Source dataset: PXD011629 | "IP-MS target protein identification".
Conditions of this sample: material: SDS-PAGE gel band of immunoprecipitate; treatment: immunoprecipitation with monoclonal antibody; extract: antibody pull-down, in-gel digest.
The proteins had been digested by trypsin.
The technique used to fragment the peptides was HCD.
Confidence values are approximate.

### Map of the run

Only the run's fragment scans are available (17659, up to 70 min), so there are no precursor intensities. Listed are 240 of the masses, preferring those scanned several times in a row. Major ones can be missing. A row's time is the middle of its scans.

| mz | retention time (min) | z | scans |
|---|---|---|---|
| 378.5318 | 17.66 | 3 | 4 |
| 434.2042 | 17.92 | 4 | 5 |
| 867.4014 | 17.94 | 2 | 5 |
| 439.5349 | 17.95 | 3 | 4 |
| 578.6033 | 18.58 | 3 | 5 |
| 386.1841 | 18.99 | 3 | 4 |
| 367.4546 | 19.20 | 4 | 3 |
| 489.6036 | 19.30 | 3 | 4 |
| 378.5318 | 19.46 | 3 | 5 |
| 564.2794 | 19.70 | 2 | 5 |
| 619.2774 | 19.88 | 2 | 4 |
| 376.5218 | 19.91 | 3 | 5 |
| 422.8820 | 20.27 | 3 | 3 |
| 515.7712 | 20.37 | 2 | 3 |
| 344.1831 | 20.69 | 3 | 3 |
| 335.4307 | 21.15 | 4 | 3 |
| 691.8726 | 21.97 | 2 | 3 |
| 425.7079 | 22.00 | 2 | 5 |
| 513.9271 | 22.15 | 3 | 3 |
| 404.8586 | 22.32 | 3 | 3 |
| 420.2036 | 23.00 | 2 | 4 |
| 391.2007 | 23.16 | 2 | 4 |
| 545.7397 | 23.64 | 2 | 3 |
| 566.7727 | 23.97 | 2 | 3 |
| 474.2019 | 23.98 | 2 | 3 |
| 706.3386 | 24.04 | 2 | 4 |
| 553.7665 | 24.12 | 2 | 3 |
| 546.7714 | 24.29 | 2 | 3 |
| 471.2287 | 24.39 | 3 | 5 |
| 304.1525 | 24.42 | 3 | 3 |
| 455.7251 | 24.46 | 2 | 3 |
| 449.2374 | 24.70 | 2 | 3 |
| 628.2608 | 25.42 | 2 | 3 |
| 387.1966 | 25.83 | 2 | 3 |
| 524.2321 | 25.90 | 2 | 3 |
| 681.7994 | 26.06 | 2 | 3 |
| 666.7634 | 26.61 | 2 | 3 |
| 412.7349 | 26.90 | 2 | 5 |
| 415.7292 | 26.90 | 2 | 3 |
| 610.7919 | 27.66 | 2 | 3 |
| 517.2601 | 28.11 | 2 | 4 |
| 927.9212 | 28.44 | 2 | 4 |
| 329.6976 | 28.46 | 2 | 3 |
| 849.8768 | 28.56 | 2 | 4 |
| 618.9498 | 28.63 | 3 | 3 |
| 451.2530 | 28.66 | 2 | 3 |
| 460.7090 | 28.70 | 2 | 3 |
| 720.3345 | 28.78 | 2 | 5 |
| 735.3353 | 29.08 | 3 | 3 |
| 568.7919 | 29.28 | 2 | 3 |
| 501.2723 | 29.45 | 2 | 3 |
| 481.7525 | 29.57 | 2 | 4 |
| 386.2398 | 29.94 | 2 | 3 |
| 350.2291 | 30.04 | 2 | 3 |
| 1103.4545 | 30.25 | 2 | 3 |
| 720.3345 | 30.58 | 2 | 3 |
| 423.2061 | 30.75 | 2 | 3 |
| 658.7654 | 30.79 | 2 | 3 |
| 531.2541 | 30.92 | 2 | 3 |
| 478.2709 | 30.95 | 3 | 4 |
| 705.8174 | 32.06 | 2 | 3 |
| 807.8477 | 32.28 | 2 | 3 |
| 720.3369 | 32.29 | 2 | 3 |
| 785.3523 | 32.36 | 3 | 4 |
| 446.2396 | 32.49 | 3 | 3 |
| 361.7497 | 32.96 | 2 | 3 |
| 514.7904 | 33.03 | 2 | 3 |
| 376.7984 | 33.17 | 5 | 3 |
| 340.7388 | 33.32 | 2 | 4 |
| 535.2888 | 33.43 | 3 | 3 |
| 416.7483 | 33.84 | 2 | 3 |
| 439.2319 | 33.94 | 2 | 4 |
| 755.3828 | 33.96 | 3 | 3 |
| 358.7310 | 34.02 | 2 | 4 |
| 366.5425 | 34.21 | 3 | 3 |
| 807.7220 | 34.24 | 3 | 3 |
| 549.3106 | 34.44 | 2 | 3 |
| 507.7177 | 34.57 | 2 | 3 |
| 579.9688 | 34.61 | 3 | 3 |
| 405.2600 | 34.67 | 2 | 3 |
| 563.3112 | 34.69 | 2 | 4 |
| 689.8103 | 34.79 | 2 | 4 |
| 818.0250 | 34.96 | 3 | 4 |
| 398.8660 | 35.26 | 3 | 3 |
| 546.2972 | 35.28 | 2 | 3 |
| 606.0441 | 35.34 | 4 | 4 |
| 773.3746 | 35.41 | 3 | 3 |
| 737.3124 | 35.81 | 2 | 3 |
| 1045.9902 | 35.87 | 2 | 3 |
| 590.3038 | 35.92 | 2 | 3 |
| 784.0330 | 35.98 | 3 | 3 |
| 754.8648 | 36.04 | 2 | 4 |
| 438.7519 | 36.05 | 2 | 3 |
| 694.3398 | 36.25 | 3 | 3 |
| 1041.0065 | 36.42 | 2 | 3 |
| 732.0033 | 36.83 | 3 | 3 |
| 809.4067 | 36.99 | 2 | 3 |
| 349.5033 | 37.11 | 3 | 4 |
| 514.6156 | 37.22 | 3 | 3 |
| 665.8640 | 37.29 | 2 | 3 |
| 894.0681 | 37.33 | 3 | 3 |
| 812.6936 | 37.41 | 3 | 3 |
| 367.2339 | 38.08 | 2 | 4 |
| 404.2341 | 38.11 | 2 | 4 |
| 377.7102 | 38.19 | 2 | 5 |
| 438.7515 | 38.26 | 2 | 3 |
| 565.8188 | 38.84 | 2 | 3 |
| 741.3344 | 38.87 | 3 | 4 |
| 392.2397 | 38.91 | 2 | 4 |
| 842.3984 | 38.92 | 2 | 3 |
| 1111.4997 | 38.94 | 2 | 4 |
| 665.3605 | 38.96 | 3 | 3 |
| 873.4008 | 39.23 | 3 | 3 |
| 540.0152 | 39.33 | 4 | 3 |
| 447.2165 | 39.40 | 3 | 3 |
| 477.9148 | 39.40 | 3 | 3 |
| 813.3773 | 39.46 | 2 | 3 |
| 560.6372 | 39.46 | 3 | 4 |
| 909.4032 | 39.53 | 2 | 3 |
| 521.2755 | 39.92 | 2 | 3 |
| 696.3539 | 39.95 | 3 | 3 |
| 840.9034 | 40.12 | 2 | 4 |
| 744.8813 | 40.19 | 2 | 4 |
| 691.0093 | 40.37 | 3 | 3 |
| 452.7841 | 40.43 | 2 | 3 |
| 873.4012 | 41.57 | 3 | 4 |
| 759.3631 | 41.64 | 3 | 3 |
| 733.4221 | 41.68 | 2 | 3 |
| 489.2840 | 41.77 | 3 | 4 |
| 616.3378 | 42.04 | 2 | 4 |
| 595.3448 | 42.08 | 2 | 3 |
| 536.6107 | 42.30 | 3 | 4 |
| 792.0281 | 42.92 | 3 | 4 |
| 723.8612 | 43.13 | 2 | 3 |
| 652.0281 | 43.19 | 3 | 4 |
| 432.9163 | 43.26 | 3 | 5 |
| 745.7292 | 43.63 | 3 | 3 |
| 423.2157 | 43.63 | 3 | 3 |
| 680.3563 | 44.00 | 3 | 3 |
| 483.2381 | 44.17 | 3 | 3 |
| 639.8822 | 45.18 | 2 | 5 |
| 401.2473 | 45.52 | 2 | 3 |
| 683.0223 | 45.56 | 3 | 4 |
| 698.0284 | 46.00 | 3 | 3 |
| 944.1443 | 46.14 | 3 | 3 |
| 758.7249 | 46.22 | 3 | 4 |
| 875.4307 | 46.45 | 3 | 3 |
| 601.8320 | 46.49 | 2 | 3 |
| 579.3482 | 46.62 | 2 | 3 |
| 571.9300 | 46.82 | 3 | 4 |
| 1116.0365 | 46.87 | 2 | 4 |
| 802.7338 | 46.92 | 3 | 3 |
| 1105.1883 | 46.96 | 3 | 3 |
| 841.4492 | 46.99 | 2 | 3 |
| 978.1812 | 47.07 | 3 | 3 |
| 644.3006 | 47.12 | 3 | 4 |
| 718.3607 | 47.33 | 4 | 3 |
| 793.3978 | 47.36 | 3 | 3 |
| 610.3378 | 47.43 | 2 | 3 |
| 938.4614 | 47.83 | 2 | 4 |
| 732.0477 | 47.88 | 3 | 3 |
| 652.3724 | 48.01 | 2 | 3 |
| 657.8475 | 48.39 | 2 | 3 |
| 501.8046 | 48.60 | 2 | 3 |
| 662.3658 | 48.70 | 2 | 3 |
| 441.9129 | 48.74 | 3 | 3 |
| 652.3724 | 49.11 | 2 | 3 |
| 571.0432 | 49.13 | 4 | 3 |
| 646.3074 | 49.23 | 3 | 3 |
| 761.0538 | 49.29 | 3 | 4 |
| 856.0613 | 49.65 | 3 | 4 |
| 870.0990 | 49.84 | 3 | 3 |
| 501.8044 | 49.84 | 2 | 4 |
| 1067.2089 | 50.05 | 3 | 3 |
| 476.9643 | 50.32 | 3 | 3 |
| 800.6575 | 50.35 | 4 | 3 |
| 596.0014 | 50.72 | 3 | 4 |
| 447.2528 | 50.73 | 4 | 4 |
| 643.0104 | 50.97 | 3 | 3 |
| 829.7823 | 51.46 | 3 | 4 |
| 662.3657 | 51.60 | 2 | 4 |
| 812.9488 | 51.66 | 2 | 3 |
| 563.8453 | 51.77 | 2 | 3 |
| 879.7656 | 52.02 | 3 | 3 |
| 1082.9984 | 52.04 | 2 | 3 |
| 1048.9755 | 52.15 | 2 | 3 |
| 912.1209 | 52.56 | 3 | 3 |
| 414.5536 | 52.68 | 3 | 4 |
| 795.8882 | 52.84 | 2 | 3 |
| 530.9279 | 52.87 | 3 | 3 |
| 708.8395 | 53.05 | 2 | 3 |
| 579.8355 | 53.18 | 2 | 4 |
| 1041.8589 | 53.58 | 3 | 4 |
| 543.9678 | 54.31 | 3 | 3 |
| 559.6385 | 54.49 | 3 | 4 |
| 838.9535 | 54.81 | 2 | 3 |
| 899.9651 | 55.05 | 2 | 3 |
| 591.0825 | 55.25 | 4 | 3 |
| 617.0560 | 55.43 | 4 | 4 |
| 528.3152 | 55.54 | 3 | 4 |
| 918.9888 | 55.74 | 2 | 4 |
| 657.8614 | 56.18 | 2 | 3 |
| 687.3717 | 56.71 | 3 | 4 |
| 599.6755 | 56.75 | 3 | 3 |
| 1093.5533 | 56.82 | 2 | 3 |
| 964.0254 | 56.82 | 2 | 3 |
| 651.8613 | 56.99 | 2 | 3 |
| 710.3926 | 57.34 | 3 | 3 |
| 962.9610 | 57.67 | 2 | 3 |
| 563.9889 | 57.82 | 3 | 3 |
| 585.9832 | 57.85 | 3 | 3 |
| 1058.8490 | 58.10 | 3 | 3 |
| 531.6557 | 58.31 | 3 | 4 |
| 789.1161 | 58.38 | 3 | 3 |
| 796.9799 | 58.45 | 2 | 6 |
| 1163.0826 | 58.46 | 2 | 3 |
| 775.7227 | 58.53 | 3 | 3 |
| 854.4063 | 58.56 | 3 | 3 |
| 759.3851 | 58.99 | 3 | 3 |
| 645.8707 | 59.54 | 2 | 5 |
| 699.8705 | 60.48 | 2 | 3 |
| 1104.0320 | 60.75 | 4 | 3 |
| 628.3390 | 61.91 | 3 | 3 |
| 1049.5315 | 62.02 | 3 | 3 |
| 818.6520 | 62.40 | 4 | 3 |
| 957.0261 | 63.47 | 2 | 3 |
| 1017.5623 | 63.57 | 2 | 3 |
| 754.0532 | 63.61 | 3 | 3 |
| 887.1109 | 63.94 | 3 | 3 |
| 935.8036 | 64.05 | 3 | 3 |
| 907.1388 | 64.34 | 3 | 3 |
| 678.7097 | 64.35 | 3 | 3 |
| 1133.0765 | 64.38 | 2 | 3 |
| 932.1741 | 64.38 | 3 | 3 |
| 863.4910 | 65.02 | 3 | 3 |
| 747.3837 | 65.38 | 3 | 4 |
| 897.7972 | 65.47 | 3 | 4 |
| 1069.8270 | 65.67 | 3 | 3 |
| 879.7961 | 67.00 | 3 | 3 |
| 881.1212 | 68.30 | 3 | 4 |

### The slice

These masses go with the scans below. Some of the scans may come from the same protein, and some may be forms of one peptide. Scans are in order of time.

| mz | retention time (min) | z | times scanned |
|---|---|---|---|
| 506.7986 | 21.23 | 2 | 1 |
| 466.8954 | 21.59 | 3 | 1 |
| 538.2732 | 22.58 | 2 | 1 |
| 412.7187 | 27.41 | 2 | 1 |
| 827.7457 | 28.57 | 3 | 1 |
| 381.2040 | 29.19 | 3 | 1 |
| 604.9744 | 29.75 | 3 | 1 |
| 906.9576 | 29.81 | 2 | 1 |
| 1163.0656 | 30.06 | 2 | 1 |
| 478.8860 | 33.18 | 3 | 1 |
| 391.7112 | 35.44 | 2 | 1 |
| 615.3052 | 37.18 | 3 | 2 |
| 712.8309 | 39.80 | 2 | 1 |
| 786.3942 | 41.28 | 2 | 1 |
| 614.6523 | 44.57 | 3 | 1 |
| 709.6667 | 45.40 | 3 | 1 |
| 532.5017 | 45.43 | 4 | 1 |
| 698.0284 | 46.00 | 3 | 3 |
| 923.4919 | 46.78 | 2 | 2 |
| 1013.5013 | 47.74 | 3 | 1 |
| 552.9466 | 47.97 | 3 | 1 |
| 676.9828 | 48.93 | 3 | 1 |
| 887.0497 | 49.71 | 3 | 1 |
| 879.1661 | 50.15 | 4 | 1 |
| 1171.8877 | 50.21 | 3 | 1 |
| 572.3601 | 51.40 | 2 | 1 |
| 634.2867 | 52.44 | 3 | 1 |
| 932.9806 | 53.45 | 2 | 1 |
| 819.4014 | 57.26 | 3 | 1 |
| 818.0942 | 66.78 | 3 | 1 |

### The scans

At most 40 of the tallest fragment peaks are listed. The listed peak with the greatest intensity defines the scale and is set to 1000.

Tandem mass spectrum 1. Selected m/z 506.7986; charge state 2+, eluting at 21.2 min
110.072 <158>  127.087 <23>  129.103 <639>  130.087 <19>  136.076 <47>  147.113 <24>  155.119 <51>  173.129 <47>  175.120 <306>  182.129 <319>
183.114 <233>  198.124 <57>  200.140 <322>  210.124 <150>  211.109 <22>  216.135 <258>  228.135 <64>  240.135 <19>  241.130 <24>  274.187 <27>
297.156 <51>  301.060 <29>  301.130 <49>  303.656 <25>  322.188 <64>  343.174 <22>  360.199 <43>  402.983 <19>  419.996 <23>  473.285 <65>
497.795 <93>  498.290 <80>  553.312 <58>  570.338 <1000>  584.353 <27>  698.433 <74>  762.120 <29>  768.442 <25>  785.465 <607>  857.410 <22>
Peptide: QVSKPLANR (99%)
From: Optic atrophy 3 protein (OPA3, Q9H6K4, Homo sapiens)
Annotation: 175.12 y1 | 198.12 int. SK-H2O | 200.14 a2 | 210.12 b2-H2O | 211.11 b2-NH3 | 216.14 int. SK | 228.14 b2 | 297.16 b3-H2O | 343.17 y3-NH3 | 360.20 y3 | 473.29 y4 | 497.80 precursor-H2O 2+ | 498.29 precursor-NH3 2+ | 553.31 y5-NH3 | 570.34 y5 | 698.43 y6 | 768.44 y7-NH3 | 785.47 y7

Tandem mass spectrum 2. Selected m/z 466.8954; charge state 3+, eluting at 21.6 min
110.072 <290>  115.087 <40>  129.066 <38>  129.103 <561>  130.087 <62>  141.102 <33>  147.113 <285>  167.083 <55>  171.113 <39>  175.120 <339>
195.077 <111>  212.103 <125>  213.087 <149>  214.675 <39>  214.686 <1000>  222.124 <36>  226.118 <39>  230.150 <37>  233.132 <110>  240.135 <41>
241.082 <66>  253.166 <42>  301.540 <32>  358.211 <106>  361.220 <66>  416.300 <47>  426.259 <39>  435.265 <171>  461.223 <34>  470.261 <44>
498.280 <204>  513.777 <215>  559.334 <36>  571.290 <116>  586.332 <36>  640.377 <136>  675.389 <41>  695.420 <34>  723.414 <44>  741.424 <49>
Peptide: QEDSGLRDHSVR (99%)
From: Lipid droplet-regulating VLDL assembly factor AUP1 (AUP1, Q9Y679, Homo sapiens)
Annotation: 110.07 imm(H) | 175.12 y1 | 241.08 b2-NH3 | 361.22 y3 | 461.22 precursor-NH3 3+ | 470.26 y8 2+ | 498.28 y4 | 513.78 y9 2+ | 571.29 y10 2+

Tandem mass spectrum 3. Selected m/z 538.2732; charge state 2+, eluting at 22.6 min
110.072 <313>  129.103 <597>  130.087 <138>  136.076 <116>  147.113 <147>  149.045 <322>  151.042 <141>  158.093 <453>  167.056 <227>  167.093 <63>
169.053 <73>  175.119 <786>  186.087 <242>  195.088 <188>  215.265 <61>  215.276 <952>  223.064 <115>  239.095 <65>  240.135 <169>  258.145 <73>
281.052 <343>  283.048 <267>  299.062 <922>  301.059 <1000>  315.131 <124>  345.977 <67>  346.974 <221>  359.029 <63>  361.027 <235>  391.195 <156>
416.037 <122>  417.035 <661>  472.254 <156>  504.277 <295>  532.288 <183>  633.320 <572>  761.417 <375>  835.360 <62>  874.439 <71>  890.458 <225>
Peptide: NAEKELTDR (99%)
From: Nuclear pore complex protein Nup50 (NUP50, Q9UKX7, Homo sapiens)
Annotation: 158.09 a2 | 175.12 y1 | 186.09 b2 | 315.13 b3 | 391.20 y3 | 504.28 y4 | 633.32 y5 | 761.42 y6 | 890.46 y7

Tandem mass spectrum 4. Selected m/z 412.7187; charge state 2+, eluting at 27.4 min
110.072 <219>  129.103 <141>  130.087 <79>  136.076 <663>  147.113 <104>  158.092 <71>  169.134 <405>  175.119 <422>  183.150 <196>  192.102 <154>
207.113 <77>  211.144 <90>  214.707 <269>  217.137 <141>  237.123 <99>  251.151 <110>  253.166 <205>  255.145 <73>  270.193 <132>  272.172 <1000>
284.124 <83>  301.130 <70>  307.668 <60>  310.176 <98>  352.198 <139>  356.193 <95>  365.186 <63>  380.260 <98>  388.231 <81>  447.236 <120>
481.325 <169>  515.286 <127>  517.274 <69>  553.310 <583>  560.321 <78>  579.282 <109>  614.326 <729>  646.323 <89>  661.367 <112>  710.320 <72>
Peptide: not identified

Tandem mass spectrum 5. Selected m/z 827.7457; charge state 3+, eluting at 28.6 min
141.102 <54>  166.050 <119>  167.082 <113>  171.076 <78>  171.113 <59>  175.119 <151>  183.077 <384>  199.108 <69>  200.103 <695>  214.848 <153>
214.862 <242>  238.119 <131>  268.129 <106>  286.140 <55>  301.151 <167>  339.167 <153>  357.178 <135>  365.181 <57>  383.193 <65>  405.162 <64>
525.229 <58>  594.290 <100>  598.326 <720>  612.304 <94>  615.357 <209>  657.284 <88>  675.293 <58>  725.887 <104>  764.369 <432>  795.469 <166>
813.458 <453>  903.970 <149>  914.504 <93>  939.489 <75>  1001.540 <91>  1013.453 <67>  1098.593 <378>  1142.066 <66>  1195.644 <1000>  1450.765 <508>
Peptide: AQTSTDAPTSAPSAPPSTPTPSAGKR (90%)
From: SURP and G-patch domain-containing protein 1 (SUGP1, Q8IWZ8, Homo sapiens)
Annotation: 171.11 int. PT-CO | 175.12 y1 | 183.08 b2-NH3 | 199.11 int. PT | 200.10 b2 | 268.13 int. PTS-H2O | 286.14 int. PTS | 301.15 b3 | 357.18 int. APTS | 383.19 int. PPST | 405.16 int. TSTD | 598.33 y12 2+ | 615.36 y6 | 657.28 b7-H2O | 675.29 b7 | 725.89 y15 2+ | 813.46 y8 | 903.97 y19 2+ | 914.50 y9 | 939.49 y20 2+ | 1001.54 y10 | 1013.45 b11-H2O | 1098.59 y11 | 1195.64 y12 | 1450.77 y15

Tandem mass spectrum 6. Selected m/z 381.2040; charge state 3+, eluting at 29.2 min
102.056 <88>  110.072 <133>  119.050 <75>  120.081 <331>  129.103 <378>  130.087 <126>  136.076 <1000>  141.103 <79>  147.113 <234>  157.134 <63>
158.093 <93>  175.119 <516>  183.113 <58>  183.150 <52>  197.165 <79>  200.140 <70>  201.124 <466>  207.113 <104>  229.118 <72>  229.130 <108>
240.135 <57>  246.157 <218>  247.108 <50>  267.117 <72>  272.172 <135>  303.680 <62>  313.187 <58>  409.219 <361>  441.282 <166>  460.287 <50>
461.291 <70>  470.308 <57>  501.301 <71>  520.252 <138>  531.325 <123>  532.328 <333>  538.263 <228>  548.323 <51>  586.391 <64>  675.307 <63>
Peptide: KQALYEYAR (99%)
From: Lipid droplet-regulating VLDL assembly factor AUP1 (AUP1, Q9Y679, Homo sapiens)
Annotation: 102.06 imm(E) | 136.08 imm(Y) | 158.09 y1-NH3 | 175.12 y1 | 229.13 y2-NH3 | 240.14 b2-NH3 | 246.16 y2 | 313.19 int. QAL | 409.22 y3 | 441.28 b4 | 520.25 y4-H2O | 538.26 y4

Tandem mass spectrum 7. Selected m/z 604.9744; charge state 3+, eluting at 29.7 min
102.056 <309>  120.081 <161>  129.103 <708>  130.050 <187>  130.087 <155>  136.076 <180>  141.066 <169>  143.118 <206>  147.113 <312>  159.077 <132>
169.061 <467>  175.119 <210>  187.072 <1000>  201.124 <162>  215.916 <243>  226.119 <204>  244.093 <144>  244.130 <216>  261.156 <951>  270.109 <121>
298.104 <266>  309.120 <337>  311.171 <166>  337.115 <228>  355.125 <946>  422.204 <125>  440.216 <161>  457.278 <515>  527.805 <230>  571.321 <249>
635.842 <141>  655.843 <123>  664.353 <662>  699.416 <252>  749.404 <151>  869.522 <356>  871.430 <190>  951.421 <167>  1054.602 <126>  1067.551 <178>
Peptide: EGEGLGSEGQGIKNPVNK (99%)
From: SURP and G-patch domain-containing protein 1 (SUGP1, Q8IWZ8, Homo sapiens)
Annotation: 102.06 a1 | 129.10 y1-H2O | 130.09 y1-NH3 | 147.11 y1 | 159.08 a2 | 169.06 b2-H2O | 187.07 b2 | 244.09 int. GEG | 244.13 y2-NH3 | 261.16 y2 | 298.10 b3-H2O | 311.17 int. NPV | 355.13 b4-H2O | 457.28 y4 | 527.81 y10 2+ | 571.32 y5 | 635.84 y12 2+ | 655.84 y13-NH3 2+ | 664.35 y13 2+ | 699.42 y6 | 749.40 y15 2+ | 869.52 y8 | 1054.60 y10

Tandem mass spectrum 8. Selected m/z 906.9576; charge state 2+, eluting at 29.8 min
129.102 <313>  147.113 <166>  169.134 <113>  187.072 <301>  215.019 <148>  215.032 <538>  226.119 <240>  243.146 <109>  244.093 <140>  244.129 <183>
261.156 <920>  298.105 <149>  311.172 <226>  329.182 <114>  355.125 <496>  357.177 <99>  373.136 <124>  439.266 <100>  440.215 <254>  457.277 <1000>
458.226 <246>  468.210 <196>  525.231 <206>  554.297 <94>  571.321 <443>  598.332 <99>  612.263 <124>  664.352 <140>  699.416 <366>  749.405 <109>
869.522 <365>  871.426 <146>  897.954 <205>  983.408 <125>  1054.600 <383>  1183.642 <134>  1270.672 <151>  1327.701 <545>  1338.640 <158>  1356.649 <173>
Same neutral mass as scan 7, at another charge and at about the same time. Shared peaks include that scan's y2, y4, y5, y6, y8, y10, y13 2+ and y15 2+.
Peptide: EGEGLGSEGQGIKNPVNK (99%)
From: SURP and G-patch domain-containing protein 1 (SUGP1, Q8IWZ8, Homo sapiens)
Annotation: 129.10 y1-H2O | 147.11 y1 | 187.07 b2 | 243.15 y2-H2O | 244.09 int. GEG | 244.13 y2-NH3 | 261.16 y2 | 298.11 b3-H2O | 311.17 int. NPV | 355.13 b4-H2O | 357.18 int. GEGL | 373.14 b4 | 439.27 y4-H2O | 457.28 y4 | 468.21 b5-H2O | 525.23 b6-H2O | 554.30 y5-NH3 | 571.32 y5 | 612.26 b7-H2O | 664.35 y13 2+ | 699.42 y6 | 749.41 y15 2+ | 869.52 y8 | 897.95 precursor-H2O 2+ | 983.41 b11-H2O | 1054.60 y10 | 1183.64 y11 | 1270.67 y12 | 1327.70 y13 | 1338.64 b14-H2O | 1356.65 b14

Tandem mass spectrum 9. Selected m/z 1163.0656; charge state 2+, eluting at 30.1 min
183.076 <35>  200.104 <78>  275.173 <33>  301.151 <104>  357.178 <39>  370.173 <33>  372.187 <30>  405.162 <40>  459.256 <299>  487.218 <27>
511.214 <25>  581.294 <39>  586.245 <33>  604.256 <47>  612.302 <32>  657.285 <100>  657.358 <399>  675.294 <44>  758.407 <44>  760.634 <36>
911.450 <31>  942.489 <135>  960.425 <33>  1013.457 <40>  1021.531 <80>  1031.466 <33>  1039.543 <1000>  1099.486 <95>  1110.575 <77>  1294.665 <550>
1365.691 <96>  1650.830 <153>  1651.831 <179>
Compared with scan 5, the neutral mass is about 156.10 Da lighter. Recurring here: scan 5's b2, b3 and b7. Moved by the same mass: that scan's y6 to 459.26 (y5 here), y8 to 657.36 (y7 here), y9 to 758.41 (y8 here), y11 to 942.49 (y10 here), y12 to 1039.54 (y11 here).
Peptide: AQTSTDAPTSAPSAPPSTPTPSAGK (99%)
From: SURP and G-patch domain-containing protein 1 (SUGP1, Q8IWZ8, Homo sapiens)
Annotation: 183.08 b2-NH3 | 200.10 b2 | 275.17 y3 | 301.15 b3 | 357.18 int. APTS | 370.17 b4-H2O | 405.16 int. TSTD | 459.26 y5 | 581.29 int. PPSTPT | 586.25 b6-H2O | 604.26 b6 | 657.29 b7-H2O | 657.36 y7 | 675.29 b7 | 758.41 y8 | 942.49 y10 | 960.43 b10 | 1013.46 b11-H2O | 1021.53 y11-H2O | 1031.47 b11 | 1039.54 y11 | 1110.58 y12 | 1294.67 y14 | 1365.69 y15 | 1650.83 y18 | 1651.83 y18 isotope

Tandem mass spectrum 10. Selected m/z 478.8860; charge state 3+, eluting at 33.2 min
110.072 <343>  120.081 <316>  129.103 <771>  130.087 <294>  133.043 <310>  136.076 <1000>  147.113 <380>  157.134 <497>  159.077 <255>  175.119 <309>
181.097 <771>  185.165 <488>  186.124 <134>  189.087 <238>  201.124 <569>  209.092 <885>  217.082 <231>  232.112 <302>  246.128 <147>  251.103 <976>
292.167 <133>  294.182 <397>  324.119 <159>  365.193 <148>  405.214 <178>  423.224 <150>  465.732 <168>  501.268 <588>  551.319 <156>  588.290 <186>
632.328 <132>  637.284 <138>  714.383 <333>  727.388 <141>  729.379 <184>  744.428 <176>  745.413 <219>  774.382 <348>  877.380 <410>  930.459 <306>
Peptide: EPDYSEYKEFK (99%)
From: SURP and G-patch domain-containing protein 1 (SUGP1, Q8IWZ8, Homo sapiens)
Annotation: 120.08 imm(F) | 129.10 y1-H2O | 130.09 y1-NH3 | 136.08 imm(Y) | 147.11 y1 | 209.09 b2-H2O | 294.18 y2 | 324.12 b3-H2O | 405.21 y3-H2O | 423.22 y3 | 465.73 y7 2+ | 551.32 y4 | 714.38 y5 | 930.46 y7

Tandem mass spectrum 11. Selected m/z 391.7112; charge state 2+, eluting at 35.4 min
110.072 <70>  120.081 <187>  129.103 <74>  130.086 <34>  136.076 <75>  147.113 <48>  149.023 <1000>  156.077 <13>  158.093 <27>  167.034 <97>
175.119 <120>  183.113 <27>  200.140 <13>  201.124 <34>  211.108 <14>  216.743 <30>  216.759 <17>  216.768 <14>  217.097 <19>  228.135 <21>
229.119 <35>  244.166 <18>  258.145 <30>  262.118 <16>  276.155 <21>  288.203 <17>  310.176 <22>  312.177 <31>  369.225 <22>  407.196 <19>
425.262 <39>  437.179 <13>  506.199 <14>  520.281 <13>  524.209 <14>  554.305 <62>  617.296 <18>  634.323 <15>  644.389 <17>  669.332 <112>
Peptide: LDGQPPR (95%)
From: BTB/POZ domain-containing protein (Zm00014a_022663, A0A3L6FU13, Zea mays)
Annotation: 158.09 y1-NH3 | 175.12 y1 | 201.12 a2 | 211.11 b2-H2O | 229.12 b2 | 258.15 a3 | 369.23 y3 | 554.31 y5 | 669.33 y6

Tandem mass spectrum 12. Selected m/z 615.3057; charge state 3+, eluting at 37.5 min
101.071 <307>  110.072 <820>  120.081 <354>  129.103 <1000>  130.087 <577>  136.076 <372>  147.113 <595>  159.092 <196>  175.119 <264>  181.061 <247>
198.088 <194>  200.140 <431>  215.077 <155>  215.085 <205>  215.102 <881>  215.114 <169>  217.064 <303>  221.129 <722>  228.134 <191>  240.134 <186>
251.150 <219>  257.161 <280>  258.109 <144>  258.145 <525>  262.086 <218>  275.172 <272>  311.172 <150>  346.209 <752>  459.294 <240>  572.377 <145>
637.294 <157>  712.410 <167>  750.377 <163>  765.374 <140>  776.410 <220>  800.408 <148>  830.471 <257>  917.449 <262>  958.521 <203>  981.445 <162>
Peptide: M[+15.9949]NM[+15.9949]NILHQEELIAQK (99%)
From: SURP and G-patch domain-containing protein 1 (SUGP1, Q8IWZ8, Homo sapiens)
Annotation: 101.07 imm(Q) | 110.07 imm(H) | 129.10 y1-H2O | 130.09 y1-NH3 | 147.11 y1 | 198.09 b2-CH4SO | 257.16 y2-H2O | 258.15 y2-NH3 | 262.09 b2 | 275.17 y2 | 346.21 y3 | 459.29 y4 | 572.38 y5 | 830.47 y7 | 958.52 y8

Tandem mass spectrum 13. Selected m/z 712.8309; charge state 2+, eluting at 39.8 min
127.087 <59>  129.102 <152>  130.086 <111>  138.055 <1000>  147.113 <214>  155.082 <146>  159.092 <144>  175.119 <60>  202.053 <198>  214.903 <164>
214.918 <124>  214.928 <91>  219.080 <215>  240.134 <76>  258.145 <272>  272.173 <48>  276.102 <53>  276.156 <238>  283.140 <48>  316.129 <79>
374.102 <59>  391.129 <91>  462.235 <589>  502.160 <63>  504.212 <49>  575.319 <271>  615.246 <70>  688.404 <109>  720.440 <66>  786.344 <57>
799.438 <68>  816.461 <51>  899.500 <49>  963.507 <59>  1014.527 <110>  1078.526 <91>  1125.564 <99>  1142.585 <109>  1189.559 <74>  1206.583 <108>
Peptide: AM[+15.9949]QDM[+15.9949]QLLWEK (80%); or AM[+15.9949]QDM[+15.9949]QLIWEK (20%)
I/L variants: identical fragment masses.
From: SURP and G-patch domain-containing protein 1 (SUGP1, Q8IWZ8, Homo sapiens)
Annotation for the first candidate: 129.10 y1-H2O | 130.09 y1-NH3 | 147.11 y1 | 155.08 b2-CH4SO | 159.09 imm(W) | 219.08 b2 | 258.15 y2-H2O | 276.10 int. M[+15.9949]Q | 276.16 y2 | 283.14 b3-CH4SO | 316.13 int. WE | 391.13 int. M[+15.9949]QD | 462.24 y3 | 504.21 int. DM[+15.9949]QL | 575.32 y4 | 688.40 y5 | 786.34 b7-CH4SO | 799.44 y6-NH3 | 816.46 y6 | 899.50 y7-CH4SO | 1014.53 y8-CH4SO | 1078.53 y8 | 1142.59 y9-CH4SO | 1189.56 y9-NH3 | 1206.58 y9

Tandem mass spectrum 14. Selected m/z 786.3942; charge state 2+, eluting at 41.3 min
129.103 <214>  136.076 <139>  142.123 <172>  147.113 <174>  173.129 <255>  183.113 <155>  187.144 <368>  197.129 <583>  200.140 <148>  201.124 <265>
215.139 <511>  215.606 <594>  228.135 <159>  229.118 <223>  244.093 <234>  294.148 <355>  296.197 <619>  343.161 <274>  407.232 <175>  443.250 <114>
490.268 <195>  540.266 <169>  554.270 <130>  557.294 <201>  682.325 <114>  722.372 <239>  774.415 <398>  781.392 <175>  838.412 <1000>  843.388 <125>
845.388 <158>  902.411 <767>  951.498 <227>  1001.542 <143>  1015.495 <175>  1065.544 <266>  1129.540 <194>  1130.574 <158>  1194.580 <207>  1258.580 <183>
Peptide: LTVENIGYQM[+15.9949]LM[+15.9949]K (99%)
From: SURP and G-patch domain-containing protein 1 (SUGP1, Q8IWZ8, Homo sapiens)
Annotation: 129.10 y1-H2O | 136.08 imm(Y) | 147.11 y1 | 173.13 int. TV-CO | 183.11 int. TV-H2O | 187.14 a2 | 197.13 b2-H2O | 200.14 int. NI-CO | 201.12 int. TV | 215.14 b2 | 228.14 int. NI | 229.12 int. VE | 244.09 int. EN | 294.15 y2 | 296.20 b3-H2O | 343.16 int. VEN | 407.23 y3 | 443.25 b4 | 490.27 y4-CH4SO | 540.27 b5-NH3 | 554.27 y4 | 557.29 b5 | 682.33 y5 | 781.39 y6-CH4SO | 838.41 y7-CH4SO | 845.39 y6 | 902.41 y7 | 951.50 y8-CH4SO | 1015.50 y8 | 1065.54 y9-CH4SO | 1129.54 y9 | 1194.58 y10-CH4SO | 1258.58 y10

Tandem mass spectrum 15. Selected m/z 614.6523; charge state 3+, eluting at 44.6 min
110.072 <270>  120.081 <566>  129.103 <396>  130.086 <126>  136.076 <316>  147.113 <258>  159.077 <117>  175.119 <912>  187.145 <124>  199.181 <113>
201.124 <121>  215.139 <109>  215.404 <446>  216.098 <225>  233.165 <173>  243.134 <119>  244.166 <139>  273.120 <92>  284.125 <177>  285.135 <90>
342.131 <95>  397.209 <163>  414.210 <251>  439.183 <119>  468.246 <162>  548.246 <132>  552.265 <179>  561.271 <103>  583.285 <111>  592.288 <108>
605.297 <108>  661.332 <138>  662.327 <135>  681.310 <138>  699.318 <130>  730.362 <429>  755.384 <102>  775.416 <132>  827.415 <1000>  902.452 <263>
Peptide: GKHFIGDFLPPDELEK (90%)
From: SURP and G-patch domain-containing protein 1 (SUGP1, Q8IWZ8, Homo sapiens)
Annotation: 110.07 imm(H) | 120.08 imm(F) | 129.10 y1-H2O | 130.09 y1-NH3 | 147.11 y1 | 342.13 int. PDE | 414.21 y7 2+ | 439.18 int. PPDE | 552.27 int. PPDEL | 681.31 int. PPDELE | 730.36 y6 | 755.38 b7 | 827.42 y7 | 902.45 b8

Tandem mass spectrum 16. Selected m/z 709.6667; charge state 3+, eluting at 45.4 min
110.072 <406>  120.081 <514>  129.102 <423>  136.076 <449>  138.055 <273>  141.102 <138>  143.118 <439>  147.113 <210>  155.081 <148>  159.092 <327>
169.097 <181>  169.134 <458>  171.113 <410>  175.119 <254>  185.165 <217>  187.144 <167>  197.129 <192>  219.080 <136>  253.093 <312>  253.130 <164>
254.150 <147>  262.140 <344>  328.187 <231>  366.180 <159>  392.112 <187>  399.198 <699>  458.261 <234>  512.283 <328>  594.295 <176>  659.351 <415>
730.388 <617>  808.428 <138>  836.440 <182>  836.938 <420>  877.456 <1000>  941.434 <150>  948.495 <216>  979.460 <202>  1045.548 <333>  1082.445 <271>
Peptide: VAM[+15.9949]EDYKDNPAFAFLHDK (99%)
From: SURP and G-patch domain-containing protein 1 (SUGP1, Q8IWZ8, Homo sapiens)
Annotation: 110.07 imm(H) | 120.08 imm(F) | 129.10 y1-H2O | 136.08 imm(Y) | 141.10 int. PA-CO | 143.12 a2 | 147.11 y1 | 169.10 int. PA | 171.11 b2 | 219.08 int. AM[+15.9949] | 253.09 int. HD | 254.15 b3-CH4SO | 262.14 y2 | 366.18 int. FAF | 392.11 int. M[+15.9949]ED | 399.20 y3 | 512.28 y4 | 659.35 y5 | 730.39 y6 | 877.46 y7 | 948.50 y8 | 1045.55 y9 | 1082.45 b9

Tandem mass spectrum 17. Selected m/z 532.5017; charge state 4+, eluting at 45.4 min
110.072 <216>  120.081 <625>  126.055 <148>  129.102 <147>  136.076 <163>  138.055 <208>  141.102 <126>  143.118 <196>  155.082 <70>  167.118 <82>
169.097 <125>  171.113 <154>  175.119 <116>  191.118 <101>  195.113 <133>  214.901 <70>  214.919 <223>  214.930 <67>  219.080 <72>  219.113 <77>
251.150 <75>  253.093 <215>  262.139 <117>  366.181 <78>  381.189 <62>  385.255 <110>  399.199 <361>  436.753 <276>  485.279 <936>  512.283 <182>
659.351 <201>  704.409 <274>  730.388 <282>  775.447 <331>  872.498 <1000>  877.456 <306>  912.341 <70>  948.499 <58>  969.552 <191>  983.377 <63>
Same neutral mass as scan 16, at another charge and at about the same time. The peaks in common include scan 16's b2, y2, y3, y4, y5, y6, y7 and y8.
Peptide: VAM[+15.9949]EDYKDNPAFAFLHDK (90%)
From: SURP and G-patch domain-containing protein 1 (SUGP1, Q8IWZ8, Homo sapiens)
Annotation: 110.07 imm(H) | 120.08 imm(F) | 129.10 y1-H2O | 136.08 imm(Y) | 143.12 a2 | 171.11 b2 | 262.14 y2 | 366.18 int. FAF | 381.19 y3-H2O | 399.20 y3 | 512.28 y4 | 659.35 y5 | 730.39 y6 | 877.46 y7 | 948.50 y8

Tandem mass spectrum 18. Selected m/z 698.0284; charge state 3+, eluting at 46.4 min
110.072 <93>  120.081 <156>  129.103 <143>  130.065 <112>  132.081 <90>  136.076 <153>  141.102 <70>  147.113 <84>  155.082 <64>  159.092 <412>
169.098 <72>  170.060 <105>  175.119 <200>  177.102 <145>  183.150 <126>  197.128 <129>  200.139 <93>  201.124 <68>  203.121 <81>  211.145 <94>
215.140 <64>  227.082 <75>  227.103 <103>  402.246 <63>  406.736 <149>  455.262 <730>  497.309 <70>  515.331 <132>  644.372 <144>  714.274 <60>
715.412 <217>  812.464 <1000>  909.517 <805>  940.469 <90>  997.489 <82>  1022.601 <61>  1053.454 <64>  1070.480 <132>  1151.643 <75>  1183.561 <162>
Peptide: WGPEEDKVELPPAELVQR (99%)
From: SURP and G-patch domain-containing protein 1 (SUGP1, Q8IWZ8, Homo sapiens)
Annotation: 141.10 int. PA-CO | 155.08 int. GP | 159.09 imm(W) | 169.10 int. PA | 175.12 y1 | 183.15 int. LP-CO | 211.15 int. LP | 227.10 int. PE | 402.25 y3 | 406.74 y7 2+ | 455.26 y8 2+ | 515.33 y4 | 644.37 y5 | 714.27 b6 | 715.41 y6 | 812.46 y7 | 909.52 y8 | 1022.60 y9 | 1053.45 b9-NH3 | 1070.48 b9 | 1151.64 y10 | 1183.56 b10

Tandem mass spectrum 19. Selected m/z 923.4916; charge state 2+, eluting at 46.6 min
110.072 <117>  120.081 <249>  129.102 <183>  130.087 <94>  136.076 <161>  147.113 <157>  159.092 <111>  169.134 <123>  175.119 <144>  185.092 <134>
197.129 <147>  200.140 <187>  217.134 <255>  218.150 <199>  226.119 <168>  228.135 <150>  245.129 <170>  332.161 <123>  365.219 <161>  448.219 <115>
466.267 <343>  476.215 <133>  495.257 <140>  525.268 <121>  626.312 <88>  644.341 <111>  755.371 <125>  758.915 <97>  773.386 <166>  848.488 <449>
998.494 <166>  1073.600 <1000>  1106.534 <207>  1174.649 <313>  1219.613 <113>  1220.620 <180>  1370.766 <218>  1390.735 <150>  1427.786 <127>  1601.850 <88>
Peptide: FPSSGPVTPQPTALTFAK (99%)
From: Lipid droplet-regulating VLDL assembly factor AUP1 (AUP1, Q9Y679, Homo sapiens)
Annotation: 120.08 imm(F) | 129.10 y1-H2O | 130.09 y1-NH3 | 147.11 y1 | 169.13 int. PV-CO | 185.09 int. PS | 197.13 int. PV | 200.14 y2-H2O | 217.13 a2 | 218.15 y2 | 226.12 int. PQ | 245.13 b2 | 332.16 b3 | 365.22 y3 | 448.22 a5 | 466.27 y4 | 476.22 b5 | 495.26 int. PQPTA | 525.27 int. PSSGPV | 755.37 b8-H2O | 773.39 b8 | 848.49 y8 | 998.49 b10 | 1073.60 y10 | 1174.65 y11 | 1370.77 y13 | 1427.79 y14 | 1601.85 y16

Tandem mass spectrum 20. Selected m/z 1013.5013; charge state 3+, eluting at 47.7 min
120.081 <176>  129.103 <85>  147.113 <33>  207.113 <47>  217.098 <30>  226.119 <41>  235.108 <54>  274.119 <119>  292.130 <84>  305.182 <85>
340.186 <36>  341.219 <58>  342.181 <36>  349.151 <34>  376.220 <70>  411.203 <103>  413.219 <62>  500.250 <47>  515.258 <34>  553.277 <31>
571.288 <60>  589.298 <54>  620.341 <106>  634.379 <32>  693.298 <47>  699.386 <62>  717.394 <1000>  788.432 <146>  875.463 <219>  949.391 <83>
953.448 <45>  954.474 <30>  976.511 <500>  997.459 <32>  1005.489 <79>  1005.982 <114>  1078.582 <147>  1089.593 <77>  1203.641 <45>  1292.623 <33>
Peptide: FSGFGSGAGGKPLEGLSN[+0.9840]GNNITSAPPFASAK (70%); or FSGFGSGAGGKPLEGLSNGN[+0.9840]NITSAPPFASAK (15%)
Too few site-determining ions to place the modification firmly.
From: Nuclear pore complex protein Nup50 (NUP50, Q9UKX7, Homo sapiens)
Annotation for the first candidate: 120.08 imm(F) | 129.10 y1-H2O | 147.11 y1 | 207.11 a2 | 217.10 b2-H2O | 235.11 b2 | 274.12 b3-H2O | 292.13 b3 | 305.18 y3 | 340.19 int. PLE | 342.18 int. PPF | 349.15 int. SGFG | 376.22 y4 | 413.22 int. APPF | 500.25 int. PPFAS | 571.29 int. PPFASA | 620.34 y6 | 693.30 b8-H2O | 699.39 y7-H2O | 717.39 y7 | 788.43 y8 | 875.46 y9 | 953.45 b11 | 976.51 y10 | 1089.59 y11 | 1203.64 y12 | 1292.62 b14

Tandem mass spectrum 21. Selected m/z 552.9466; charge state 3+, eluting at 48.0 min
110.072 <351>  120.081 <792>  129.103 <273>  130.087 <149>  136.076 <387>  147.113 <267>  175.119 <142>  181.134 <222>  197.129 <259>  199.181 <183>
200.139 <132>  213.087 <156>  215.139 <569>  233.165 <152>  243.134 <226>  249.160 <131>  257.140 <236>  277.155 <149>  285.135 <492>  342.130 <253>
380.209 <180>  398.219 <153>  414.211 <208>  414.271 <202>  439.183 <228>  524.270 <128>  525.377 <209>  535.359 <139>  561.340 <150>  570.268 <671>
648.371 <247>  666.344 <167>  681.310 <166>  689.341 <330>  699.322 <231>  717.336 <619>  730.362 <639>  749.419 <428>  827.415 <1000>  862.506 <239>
Relative to scan 15, the neutral mass is about 185.12 Da lighter. Shared peaks include scan 15's y1, y6, y7 and y7 2+. Moved by the same mass: that scan's b7 to 570.27 (b5 here), b8 to 717.34 (b6 here).
Peptide: HFIGDFLPPDELEK (99%)
From: SURP and G-patch domain-containing protein 1 (SUGP1, Q8IWZ8, Homo sapiens)
Annotation: 110.07 imm(H) | 120.08 imm(F) | 129.10 y1-H2O | 130.09 y1-NH3 | 147.11 y1 | 213.09 int. PD | 215.14 int. EL-CO | 243.13 int. EL | 257.14 a2 | 285.14 b2 | 342.13 int. PDE | 380.21 b3-H2O | 398.22 b3 | 414.21 y7 2+ | 439.18 int. PPDE | 570.27 b5 | 681.31 int. PPDELE | 689.34 a6 | 699.32 b6-H2O | 717.34 b6 | 730.36 y6 | 827.42 y7

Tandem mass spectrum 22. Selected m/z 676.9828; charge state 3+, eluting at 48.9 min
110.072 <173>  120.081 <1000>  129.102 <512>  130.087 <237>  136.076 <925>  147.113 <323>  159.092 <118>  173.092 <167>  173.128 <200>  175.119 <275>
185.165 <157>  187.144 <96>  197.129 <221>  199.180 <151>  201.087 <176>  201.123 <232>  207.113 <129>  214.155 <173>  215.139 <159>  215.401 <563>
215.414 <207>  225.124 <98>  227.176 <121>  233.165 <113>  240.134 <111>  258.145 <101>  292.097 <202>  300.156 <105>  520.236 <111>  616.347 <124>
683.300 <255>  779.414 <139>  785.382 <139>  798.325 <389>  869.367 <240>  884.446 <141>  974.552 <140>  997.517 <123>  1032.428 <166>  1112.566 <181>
Peptide: KNM[+15.9949]LLYFAYADYEESR (99%)
From: Cleavage stimulation factor subunit 3 (CSTF3, Q12996, Homo sapiens)
Annotation: 120.08 imm(F) | 136.08 imm(Y) | 175.12 y1 | 199.18 int. LL-CO | 227.18 int. LL | 520.24 y4 | 616.35 b5 | 683.30 y5 | 779.41 b6 | 798.33 y6 | 869.37 y7 | 997.52 b8 | 1032.43 y8

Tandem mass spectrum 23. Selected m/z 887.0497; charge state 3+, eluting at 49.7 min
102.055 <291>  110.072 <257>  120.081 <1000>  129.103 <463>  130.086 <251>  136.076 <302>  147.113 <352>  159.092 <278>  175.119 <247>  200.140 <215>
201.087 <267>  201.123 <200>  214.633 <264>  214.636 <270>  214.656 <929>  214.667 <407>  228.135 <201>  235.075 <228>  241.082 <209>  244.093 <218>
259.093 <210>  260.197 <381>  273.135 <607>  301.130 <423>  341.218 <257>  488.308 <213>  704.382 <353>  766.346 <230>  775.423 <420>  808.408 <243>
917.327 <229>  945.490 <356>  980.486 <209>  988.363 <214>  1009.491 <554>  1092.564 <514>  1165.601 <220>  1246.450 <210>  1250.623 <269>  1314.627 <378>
Peptide: NWDQEDEAEEVGTFSM[+15.9949]ASEEVLK (99%)
From: Nuclear pore complex protein Nup50 (NUP50, Q9UKX7, Homo sapiens)
Annotation: 102.06 imm(E) | 120.08 imm(F) | 129.10 y1-H2O | 130.09 y1-NH3 | 147.11 y1 | 159.09 imm(W) | 201.09 int. EA | 235.08 int. SM[+15.9949] | 241.08 int. EE-H2O | 244.09 int. DQ | 259.09 int. EE | 260.20 y2 | 273.14 a2 | 301.13 b2 | 488.31 y4 | 704.38 y6 | 775.42 y7 | 917.33 b7 | 945.49 y9-CH4SO | 988.36 b8 | 1009.49 y9 | 1092.56 y10-CH4SO | 1246.45 b10 | 1250.62 y12-CH4SO | 1314.63 y12

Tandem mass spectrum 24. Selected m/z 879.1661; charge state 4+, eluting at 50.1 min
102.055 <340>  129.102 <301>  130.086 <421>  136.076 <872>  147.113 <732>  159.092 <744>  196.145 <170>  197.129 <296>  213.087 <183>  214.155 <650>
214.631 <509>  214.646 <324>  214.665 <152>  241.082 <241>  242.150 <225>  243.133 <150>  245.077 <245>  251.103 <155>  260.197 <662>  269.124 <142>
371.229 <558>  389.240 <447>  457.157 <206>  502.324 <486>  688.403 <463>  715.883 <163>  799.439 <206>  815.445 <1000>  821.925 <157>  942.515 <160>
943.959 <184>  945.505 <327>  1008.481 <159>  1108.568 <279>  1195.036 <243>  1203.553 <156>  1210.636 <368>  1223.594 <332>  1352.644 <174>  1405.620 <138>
Peptide: QLPVAHRPSVFQSPDEDEEEDYEQWLEIK (90%)
From: SURP and G-patch domain-containing protein 1 (SUGP1, Q8IWZ8, Homo sapiens)
Annotation: 102.06 imm(E) | 129.10 y1-H2O | 130.09 y1-NH3 | 136.08 imm(Y) | 147.11 y1 | 159.09 imm(W) | 197.13 int. PV | 213.09 int. PD | 214.16 a2 | 242.15 b2 | 243.13 int. LE | 245.08 int. DE | 260.20 y2 | 371.23 y3-H2O | 389.24 y3 | 457.16 int. PDED | 502.32 y4 | 688.40 y5 | 715.88 b13-NH3 2+ | 799.44 y6-NH3 | 821.93 b15-NH3 2+ | 943.96 b17-NH3 2+ | 945.51 y7 | 1008.48 b18-NH3 2+ | 1108.57 y8 | 1195.04 b21-NH3 2+ | 1203.55 b21 2+ | 1223.59 y9 | 1352.64 y10

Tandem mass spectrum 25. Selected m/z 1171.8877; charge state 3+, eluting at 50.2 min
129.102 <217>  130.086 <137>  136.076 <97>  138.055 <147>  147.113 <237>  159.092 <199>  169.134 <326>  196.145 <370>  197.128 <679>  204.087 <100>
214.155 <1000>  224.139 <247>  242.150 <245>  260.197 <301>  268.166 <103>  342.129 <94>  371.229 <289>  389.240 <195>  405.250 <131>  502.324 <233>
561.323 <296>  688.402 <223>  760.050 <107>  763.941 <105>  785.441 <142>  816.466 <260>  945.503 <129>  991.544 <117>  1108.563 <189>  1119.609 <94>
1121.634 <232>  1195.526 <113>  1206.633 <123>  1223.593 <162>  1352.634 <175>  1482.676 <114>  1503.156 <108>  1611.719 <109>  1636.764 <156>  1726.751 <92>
The same neutral mass as scan 24, at another charge and at about the same time. Shared peaks include that scan's y2, y3, y4, y5, y7, y8, y9 and y10.
Peptide: QLPVAHRPSVFQSPDEDEEEDYEQWLEIK (90%)
From: SURP and G-patch domain-containing protein 1 (SUGP1, Q8IWZ8, Homo sapiens)
Annotation: 129.10 y1-H2O | 130.09 y1-NH3 | 136.08 imm(Y) | 147.11 y1 | 159.09 imm(W) | 169.13 int. PV-CO | 197.13 int. PV | 214.16 a2 | 224.14 b2-H2O | 242.15 b2 | 260.20 y2 | 268.17 int. PVA | 342.13 int. PDE | 371.23 y3-H2O | 389.24 y3 | 502.32 y4 | 561.32 int. PVAHR | 688.40 y5 | 785.44 b7-NH3 | 816.47 y6 | 945.50 y7 | 1108.56 y8 | 1223.59 y9 | 1352.63 y10 | 1636.76 y27 2+

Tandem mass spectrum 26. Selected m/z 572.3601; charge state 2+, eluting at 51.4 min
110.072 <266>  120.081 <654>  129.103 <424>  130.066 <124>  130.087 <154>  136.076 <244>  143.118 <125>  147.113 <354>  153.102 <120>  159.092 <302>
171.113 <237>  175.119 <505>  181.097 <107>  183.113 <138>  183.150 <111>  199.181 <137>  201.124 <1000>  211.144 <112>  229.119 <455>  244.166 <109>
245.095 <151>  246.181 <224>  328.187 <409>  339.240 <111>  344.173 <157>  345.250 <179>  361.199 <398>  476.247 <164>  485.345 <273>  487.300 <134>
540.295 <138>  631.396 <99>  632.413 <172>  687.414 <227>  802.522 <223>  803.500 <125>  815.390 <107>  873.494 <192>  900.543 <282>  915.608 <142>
Peptide: DILGIFPIKK (99%)
From: Very-long-chain (3R)-3-hydroxyacyl-CoA dehydratase 4 (HACD4, Q5VWC8, Homo sapiens)
Annotation: 120.08 imm(F) | 129.10 y1-H2O | 130.09 y1-NH3 | 147.11 y1 | 201.12 a2 | 229.12 b2 | 339.24 int. PIK | 485.35 y4 | 632.41 y5 | 802.52 y7 | 915.61 y8

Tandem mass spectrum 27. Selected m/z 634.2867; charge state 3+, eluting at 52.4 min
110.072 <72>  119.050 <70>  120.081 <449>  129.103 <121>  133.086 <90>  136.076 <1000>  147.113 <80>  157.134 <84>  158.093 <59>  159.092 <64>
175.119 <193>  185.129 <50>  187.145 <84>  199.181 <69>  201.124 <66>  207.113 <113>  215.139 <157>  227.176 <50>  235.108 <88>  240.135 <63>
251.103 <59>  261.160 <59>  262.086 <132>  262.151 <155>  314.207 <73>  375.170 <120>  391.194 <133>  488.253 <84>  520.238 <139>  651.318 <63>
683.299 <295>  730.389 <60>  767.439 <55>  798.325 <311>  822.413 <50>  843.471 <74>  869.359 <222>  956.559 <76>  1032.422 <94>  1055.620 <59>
Compared with scan 22, this peptide measures about 128.09 Da lighter. Shared peaks include scan 22's y1, y4, y5, y6, y7 and y8. Shifted by that mass: that scan's b5 to 488.25 (b4 here), b6 to 651.32 (b5 here).
Peptide: NM[+15.9949]LLYFAYADYEESR (60%); or NM[+15.9949]LLYFSFADYEESR (35%)
Different peptides fit this precursor.
From: Cleavage stimulation factor subunit 3 (CSTF3, Q12996, Homo sapiens), if the peptide is right
Annotation for the first candidate: 120.08 imm(F) | 136.08 imm(Y) | 158.09 y1-NH3 | 175.12 y1 | 199.18 int. LL-CO | 207.11 int. AY-CO | 227.18 int. LL | 235.11 int. AY | 262.09 b2 | 262.15 y2 | 375.17 b3 | 391.19 y3 | 488.25 b4 | 520.24 y4 | 651.32 b5 | 683.30 y5 | 798.33 y6 | 869.36 y7 | 1032.42 y8

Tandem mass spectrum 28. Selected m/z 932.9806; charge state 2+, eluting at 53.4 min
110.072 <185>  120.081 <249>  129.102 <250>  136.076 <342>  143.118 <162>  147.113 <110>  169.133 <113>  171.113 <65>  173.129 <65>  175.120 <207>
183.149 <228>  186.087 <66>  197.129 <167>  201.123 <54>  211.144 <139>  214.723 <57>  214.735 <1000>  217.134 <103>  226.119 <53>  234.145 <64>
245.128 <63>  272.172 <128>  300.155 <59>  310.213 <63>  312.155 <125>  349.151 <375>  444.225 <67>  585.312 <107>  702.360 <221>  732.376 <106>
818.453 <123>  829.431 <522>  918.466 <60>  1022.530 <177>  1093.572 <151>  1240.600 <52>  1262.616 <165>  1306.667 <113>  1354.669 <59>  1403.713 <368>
Peptide: SIDPVLM[+15.9949]APTC[+57.0215]VFLASK (90%)
From: Cyclin-C (CCNC, P24863, Homo sapiens)
Annotation: 120.08 imm(F) | 129.10 y1-H2O | 147.11 y1 | 173.13 a2 | 201.12 b2 | 234.15 y2 | 1022.53 y9 | 1093.57 y10 | 1240.60 y11

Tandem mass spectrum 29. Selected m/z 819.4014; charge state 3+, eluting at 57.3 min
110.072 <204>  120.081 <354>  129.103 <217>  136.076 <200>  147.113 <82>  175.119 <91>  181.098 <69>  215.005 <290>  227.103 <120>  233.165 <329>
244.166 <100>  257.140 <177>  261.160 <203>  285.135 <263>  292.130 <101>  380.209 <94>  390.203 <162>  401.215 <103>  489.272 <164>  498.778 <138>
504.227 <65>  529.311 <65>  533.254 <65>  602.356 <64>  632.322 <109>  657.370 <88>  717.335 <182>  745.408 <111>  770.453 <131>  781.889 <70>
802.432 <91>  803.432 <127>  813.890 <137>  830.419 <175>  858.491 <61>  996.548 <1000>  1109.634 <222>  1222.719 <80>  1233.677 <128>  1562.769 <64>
Compared with scan 21, this peptide measures about 799.36 Da heavier. Recurring here: that scan's b2, b6 and y1. Shifted by that mass, divided by the ion's charge: that scan's y7 2+ to 813.89 (y13 2+ here).
Peptide: HFIGDFLPPDELEKFM[+15.9949]ETFK (60%)
From: SURP and G-patch domain-containing protein 1 (SUGP1, Q8IWZ8, Homo sapiens), if the peptide is right
Annotation: 110.07 imm(H) | 120.08 imm(F) | 129.10 y1-H2O | 147.11 y1 | 257.14 a2 | 285.14 b2 | 380.21 b3-H2O | 717.34 b6 | 781.89 y13-CH4SO 2+ | 813.89 y13 2+ | 830.42 b7 | 1562.77 y13-CH4SO
Further peaks fit a co-eluting peptide: FLEVIKPFC[+57.0215]VILPEIQKPER [z=3] - 175.12 y1 | 261.16 b2 | 390.20 b3 | 401.22 y3 | 489.27 b4 | 529.31 y4 | 602.36 b5 | 657.37 y5 | 770.45 y6 | 996.55 y8 | 1109.63 y9 | 1222.72 y10 | 1233.68 b10

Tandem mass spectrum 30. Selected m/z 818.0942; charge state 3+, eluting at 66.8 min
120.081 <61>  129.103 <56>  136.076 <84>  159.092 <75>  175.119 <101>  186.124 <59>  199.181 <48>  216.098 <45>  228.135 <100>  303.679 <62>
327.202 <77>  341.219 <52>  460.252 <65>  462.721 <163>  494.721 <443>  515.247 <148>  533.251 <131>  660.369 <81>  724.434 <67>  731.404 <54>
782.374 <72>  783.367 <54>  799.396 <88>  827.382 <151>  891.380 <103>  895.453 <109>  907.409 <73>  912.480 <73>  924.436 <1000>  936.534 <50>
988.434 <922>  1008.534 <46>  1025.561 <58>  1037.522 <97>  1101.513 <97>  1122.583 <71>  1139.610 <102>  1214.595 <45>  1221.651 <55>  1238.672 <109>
Peptide: ADTNLGNILLNVLIPPNM[+15.9949]PC[+57.0215]TR (99%)
From: Nuclear pore complex protein Nup50 (NUP50, Q9UKX7, Homo sapiens)
Annotation: 175.12 y1 | 216.10 int. TN | 228.14 int. NL | 327.20 int. LNV | 341.22 int. NIL | 462.72 y8-CH4SO 2+ | 494.72 y8 2+ | 515.25 b5 | 533.25 y4 | 782.37 b8-NH3 | 799.40 b8 | 827.38 y7-CH4SO | 891.38 y7 | 895.45 b9-NH3 | 912.48 b9 | 924.44 y8-CH4SO | 988.43 y8 | 1008.53 b10-NH3 | 1025.56 b10 | 1037.52 y9-CH4SO | 1101.51 y9 | 1122.58 b11-NH3 | 1139.61 b11 | 1214.60 y10 | 1221.65 b12-NH3 | 1238.67 b12

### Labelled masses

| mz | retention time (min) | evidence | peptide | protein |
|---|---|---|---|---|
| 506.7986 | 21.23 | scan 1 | QVSKPLANR | OPA3 |
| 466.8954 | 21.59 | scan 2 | QEDSGLRDHSVR | AUP1 |
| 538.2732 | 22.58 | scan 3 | NAEKELTDR | NUP50 |
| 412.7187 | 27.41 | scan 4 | unknown | - |
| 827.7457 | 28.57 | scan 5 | AQTSTDAPTSAPSAPPSTPTPSAGKR | SUGP1 |
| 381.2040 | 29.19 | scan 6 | KQALYEYAR | AUP1 |
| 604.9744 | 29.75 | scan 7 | EGEGLGSEGQGIKNPVNK | SUGP1 |
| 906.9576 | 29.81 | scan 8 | EGEGLGSEGQGIKNPVNK | SUGP1 |
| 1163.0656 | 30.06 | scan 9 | AQTSTDAPTSAPSAPPSTPTPSAGK | SUGP1 |
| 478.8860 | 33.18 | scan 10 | EPDYSEYKEFK | SUGP1 |
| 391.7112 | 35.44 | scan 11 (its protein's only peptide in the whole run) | LDGQPPR | BTB/POZ domain-containing protein (A0A3L6FU13) (rests on one peptide) |
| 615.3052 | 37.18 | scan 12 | M[+15.9949]NM[+15.9949]NILHQEELIAQK | SUGP1 |
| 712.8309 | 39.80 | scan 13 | AM[+15.9949]QDM[+15.9949]QLLWEK (I or L uncertain) | SUGP1 |
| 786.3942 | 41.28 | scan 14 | LTVENIGYQM[+15.9949]LM[+15.9949]K | SUGP1 |
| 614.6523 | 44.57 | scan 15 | GKHFIGDFLPPDELEK | SUGP1 |
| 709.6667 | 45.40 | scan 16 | VAM[+15.9949]EDYKDNPAFAFLHDK | SUGP1 |
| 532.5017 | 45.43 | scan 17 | VAM[+15.9949]EDYKDNPAFAFLHDK | SUGP1 |
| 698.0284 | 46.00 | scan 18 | WGPEEDKVELPPAELVQR | SUGP1 |
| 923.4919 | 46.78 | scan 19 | FPSSGPVTPQPTALTFAK | AUP1 |
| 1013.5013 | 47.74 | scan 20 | FSGFGSGAGGKPLEGLSN[+0.9840]GNNITSAPPFASAK (site uncertain) | NUP50 |
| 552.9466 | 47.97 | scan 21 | HFIGDFLPPDELEK | SUGP1 |
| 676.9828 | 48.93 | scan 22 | KNM[+15.9949]LLYFAYADYEESR | CSTF3 |
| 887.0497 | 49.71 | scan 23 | NWDQEDEAEEVGTFSM[+15.9949]ASEEVLK | NUP50 |
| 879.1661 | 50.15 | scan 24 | QLPVAHRPSVFQSPDEDEEEDYEQWLEIK | SUGP1 |
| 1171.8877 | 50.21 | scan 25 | QLPVAHRPSVFQSPDEDEEEDYEQWLEIK | SUGP1 |
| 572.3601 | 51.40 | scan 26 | DILGIFPIKK | HACD4 |
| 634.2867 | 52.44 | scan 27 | NM[+15.9949]LLYFAYADYEESR (uncertain) | CSTF3, if the peptide is right |
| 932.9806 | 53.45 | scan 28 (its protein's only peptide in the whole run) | SIDPVLM[+15.9949]APTC[+57.0215]VFLASK | CCNC (rests on one peptide) |
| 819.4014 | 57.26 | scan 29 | HFIGDFLPPDELEKFM[+15.9949]ETFK (uncertain) | SUGP1, if the peptide is right |
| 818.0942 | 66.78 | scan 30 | ADTNLGNILLNVLIPPNM[+15.9949]PC[+57.0215]TR | NUP50 |

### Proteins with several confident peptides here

- Scans 2, 6 and 19: 3 peptides of Lipid droplet-regulating VLDL assembly factor AUP1 (AUP1, Q9Y679, Homo sapiens). These scans cover residues 79-90, 360-377 and 390-398 of its 410 residues.
- Scans 3, 20, 23 and 30: 4 peptides of Nuclear pore complex protein Nup50 (NUP50, Q9UKX7, Homo sapiens). These scans cover residues 5-36, 73-104 and 397-418 of its 468 residues.
- Scans 5, 7, 8, 9, 10, 12, 13, 14, 15, 16, 17, 18, 21, 24 and 25: 12 peptides of SURP and G-patch domain-containing protein 1 (SUGP1, Q8IWZ8, Homo sapiens). These scans cover residues 28-42, 99-124, 151-179, 209-226, 387-404, 464-474, 521-536, 549-572 and 577-594 of its 645 residues. Scan 29 may belong here too.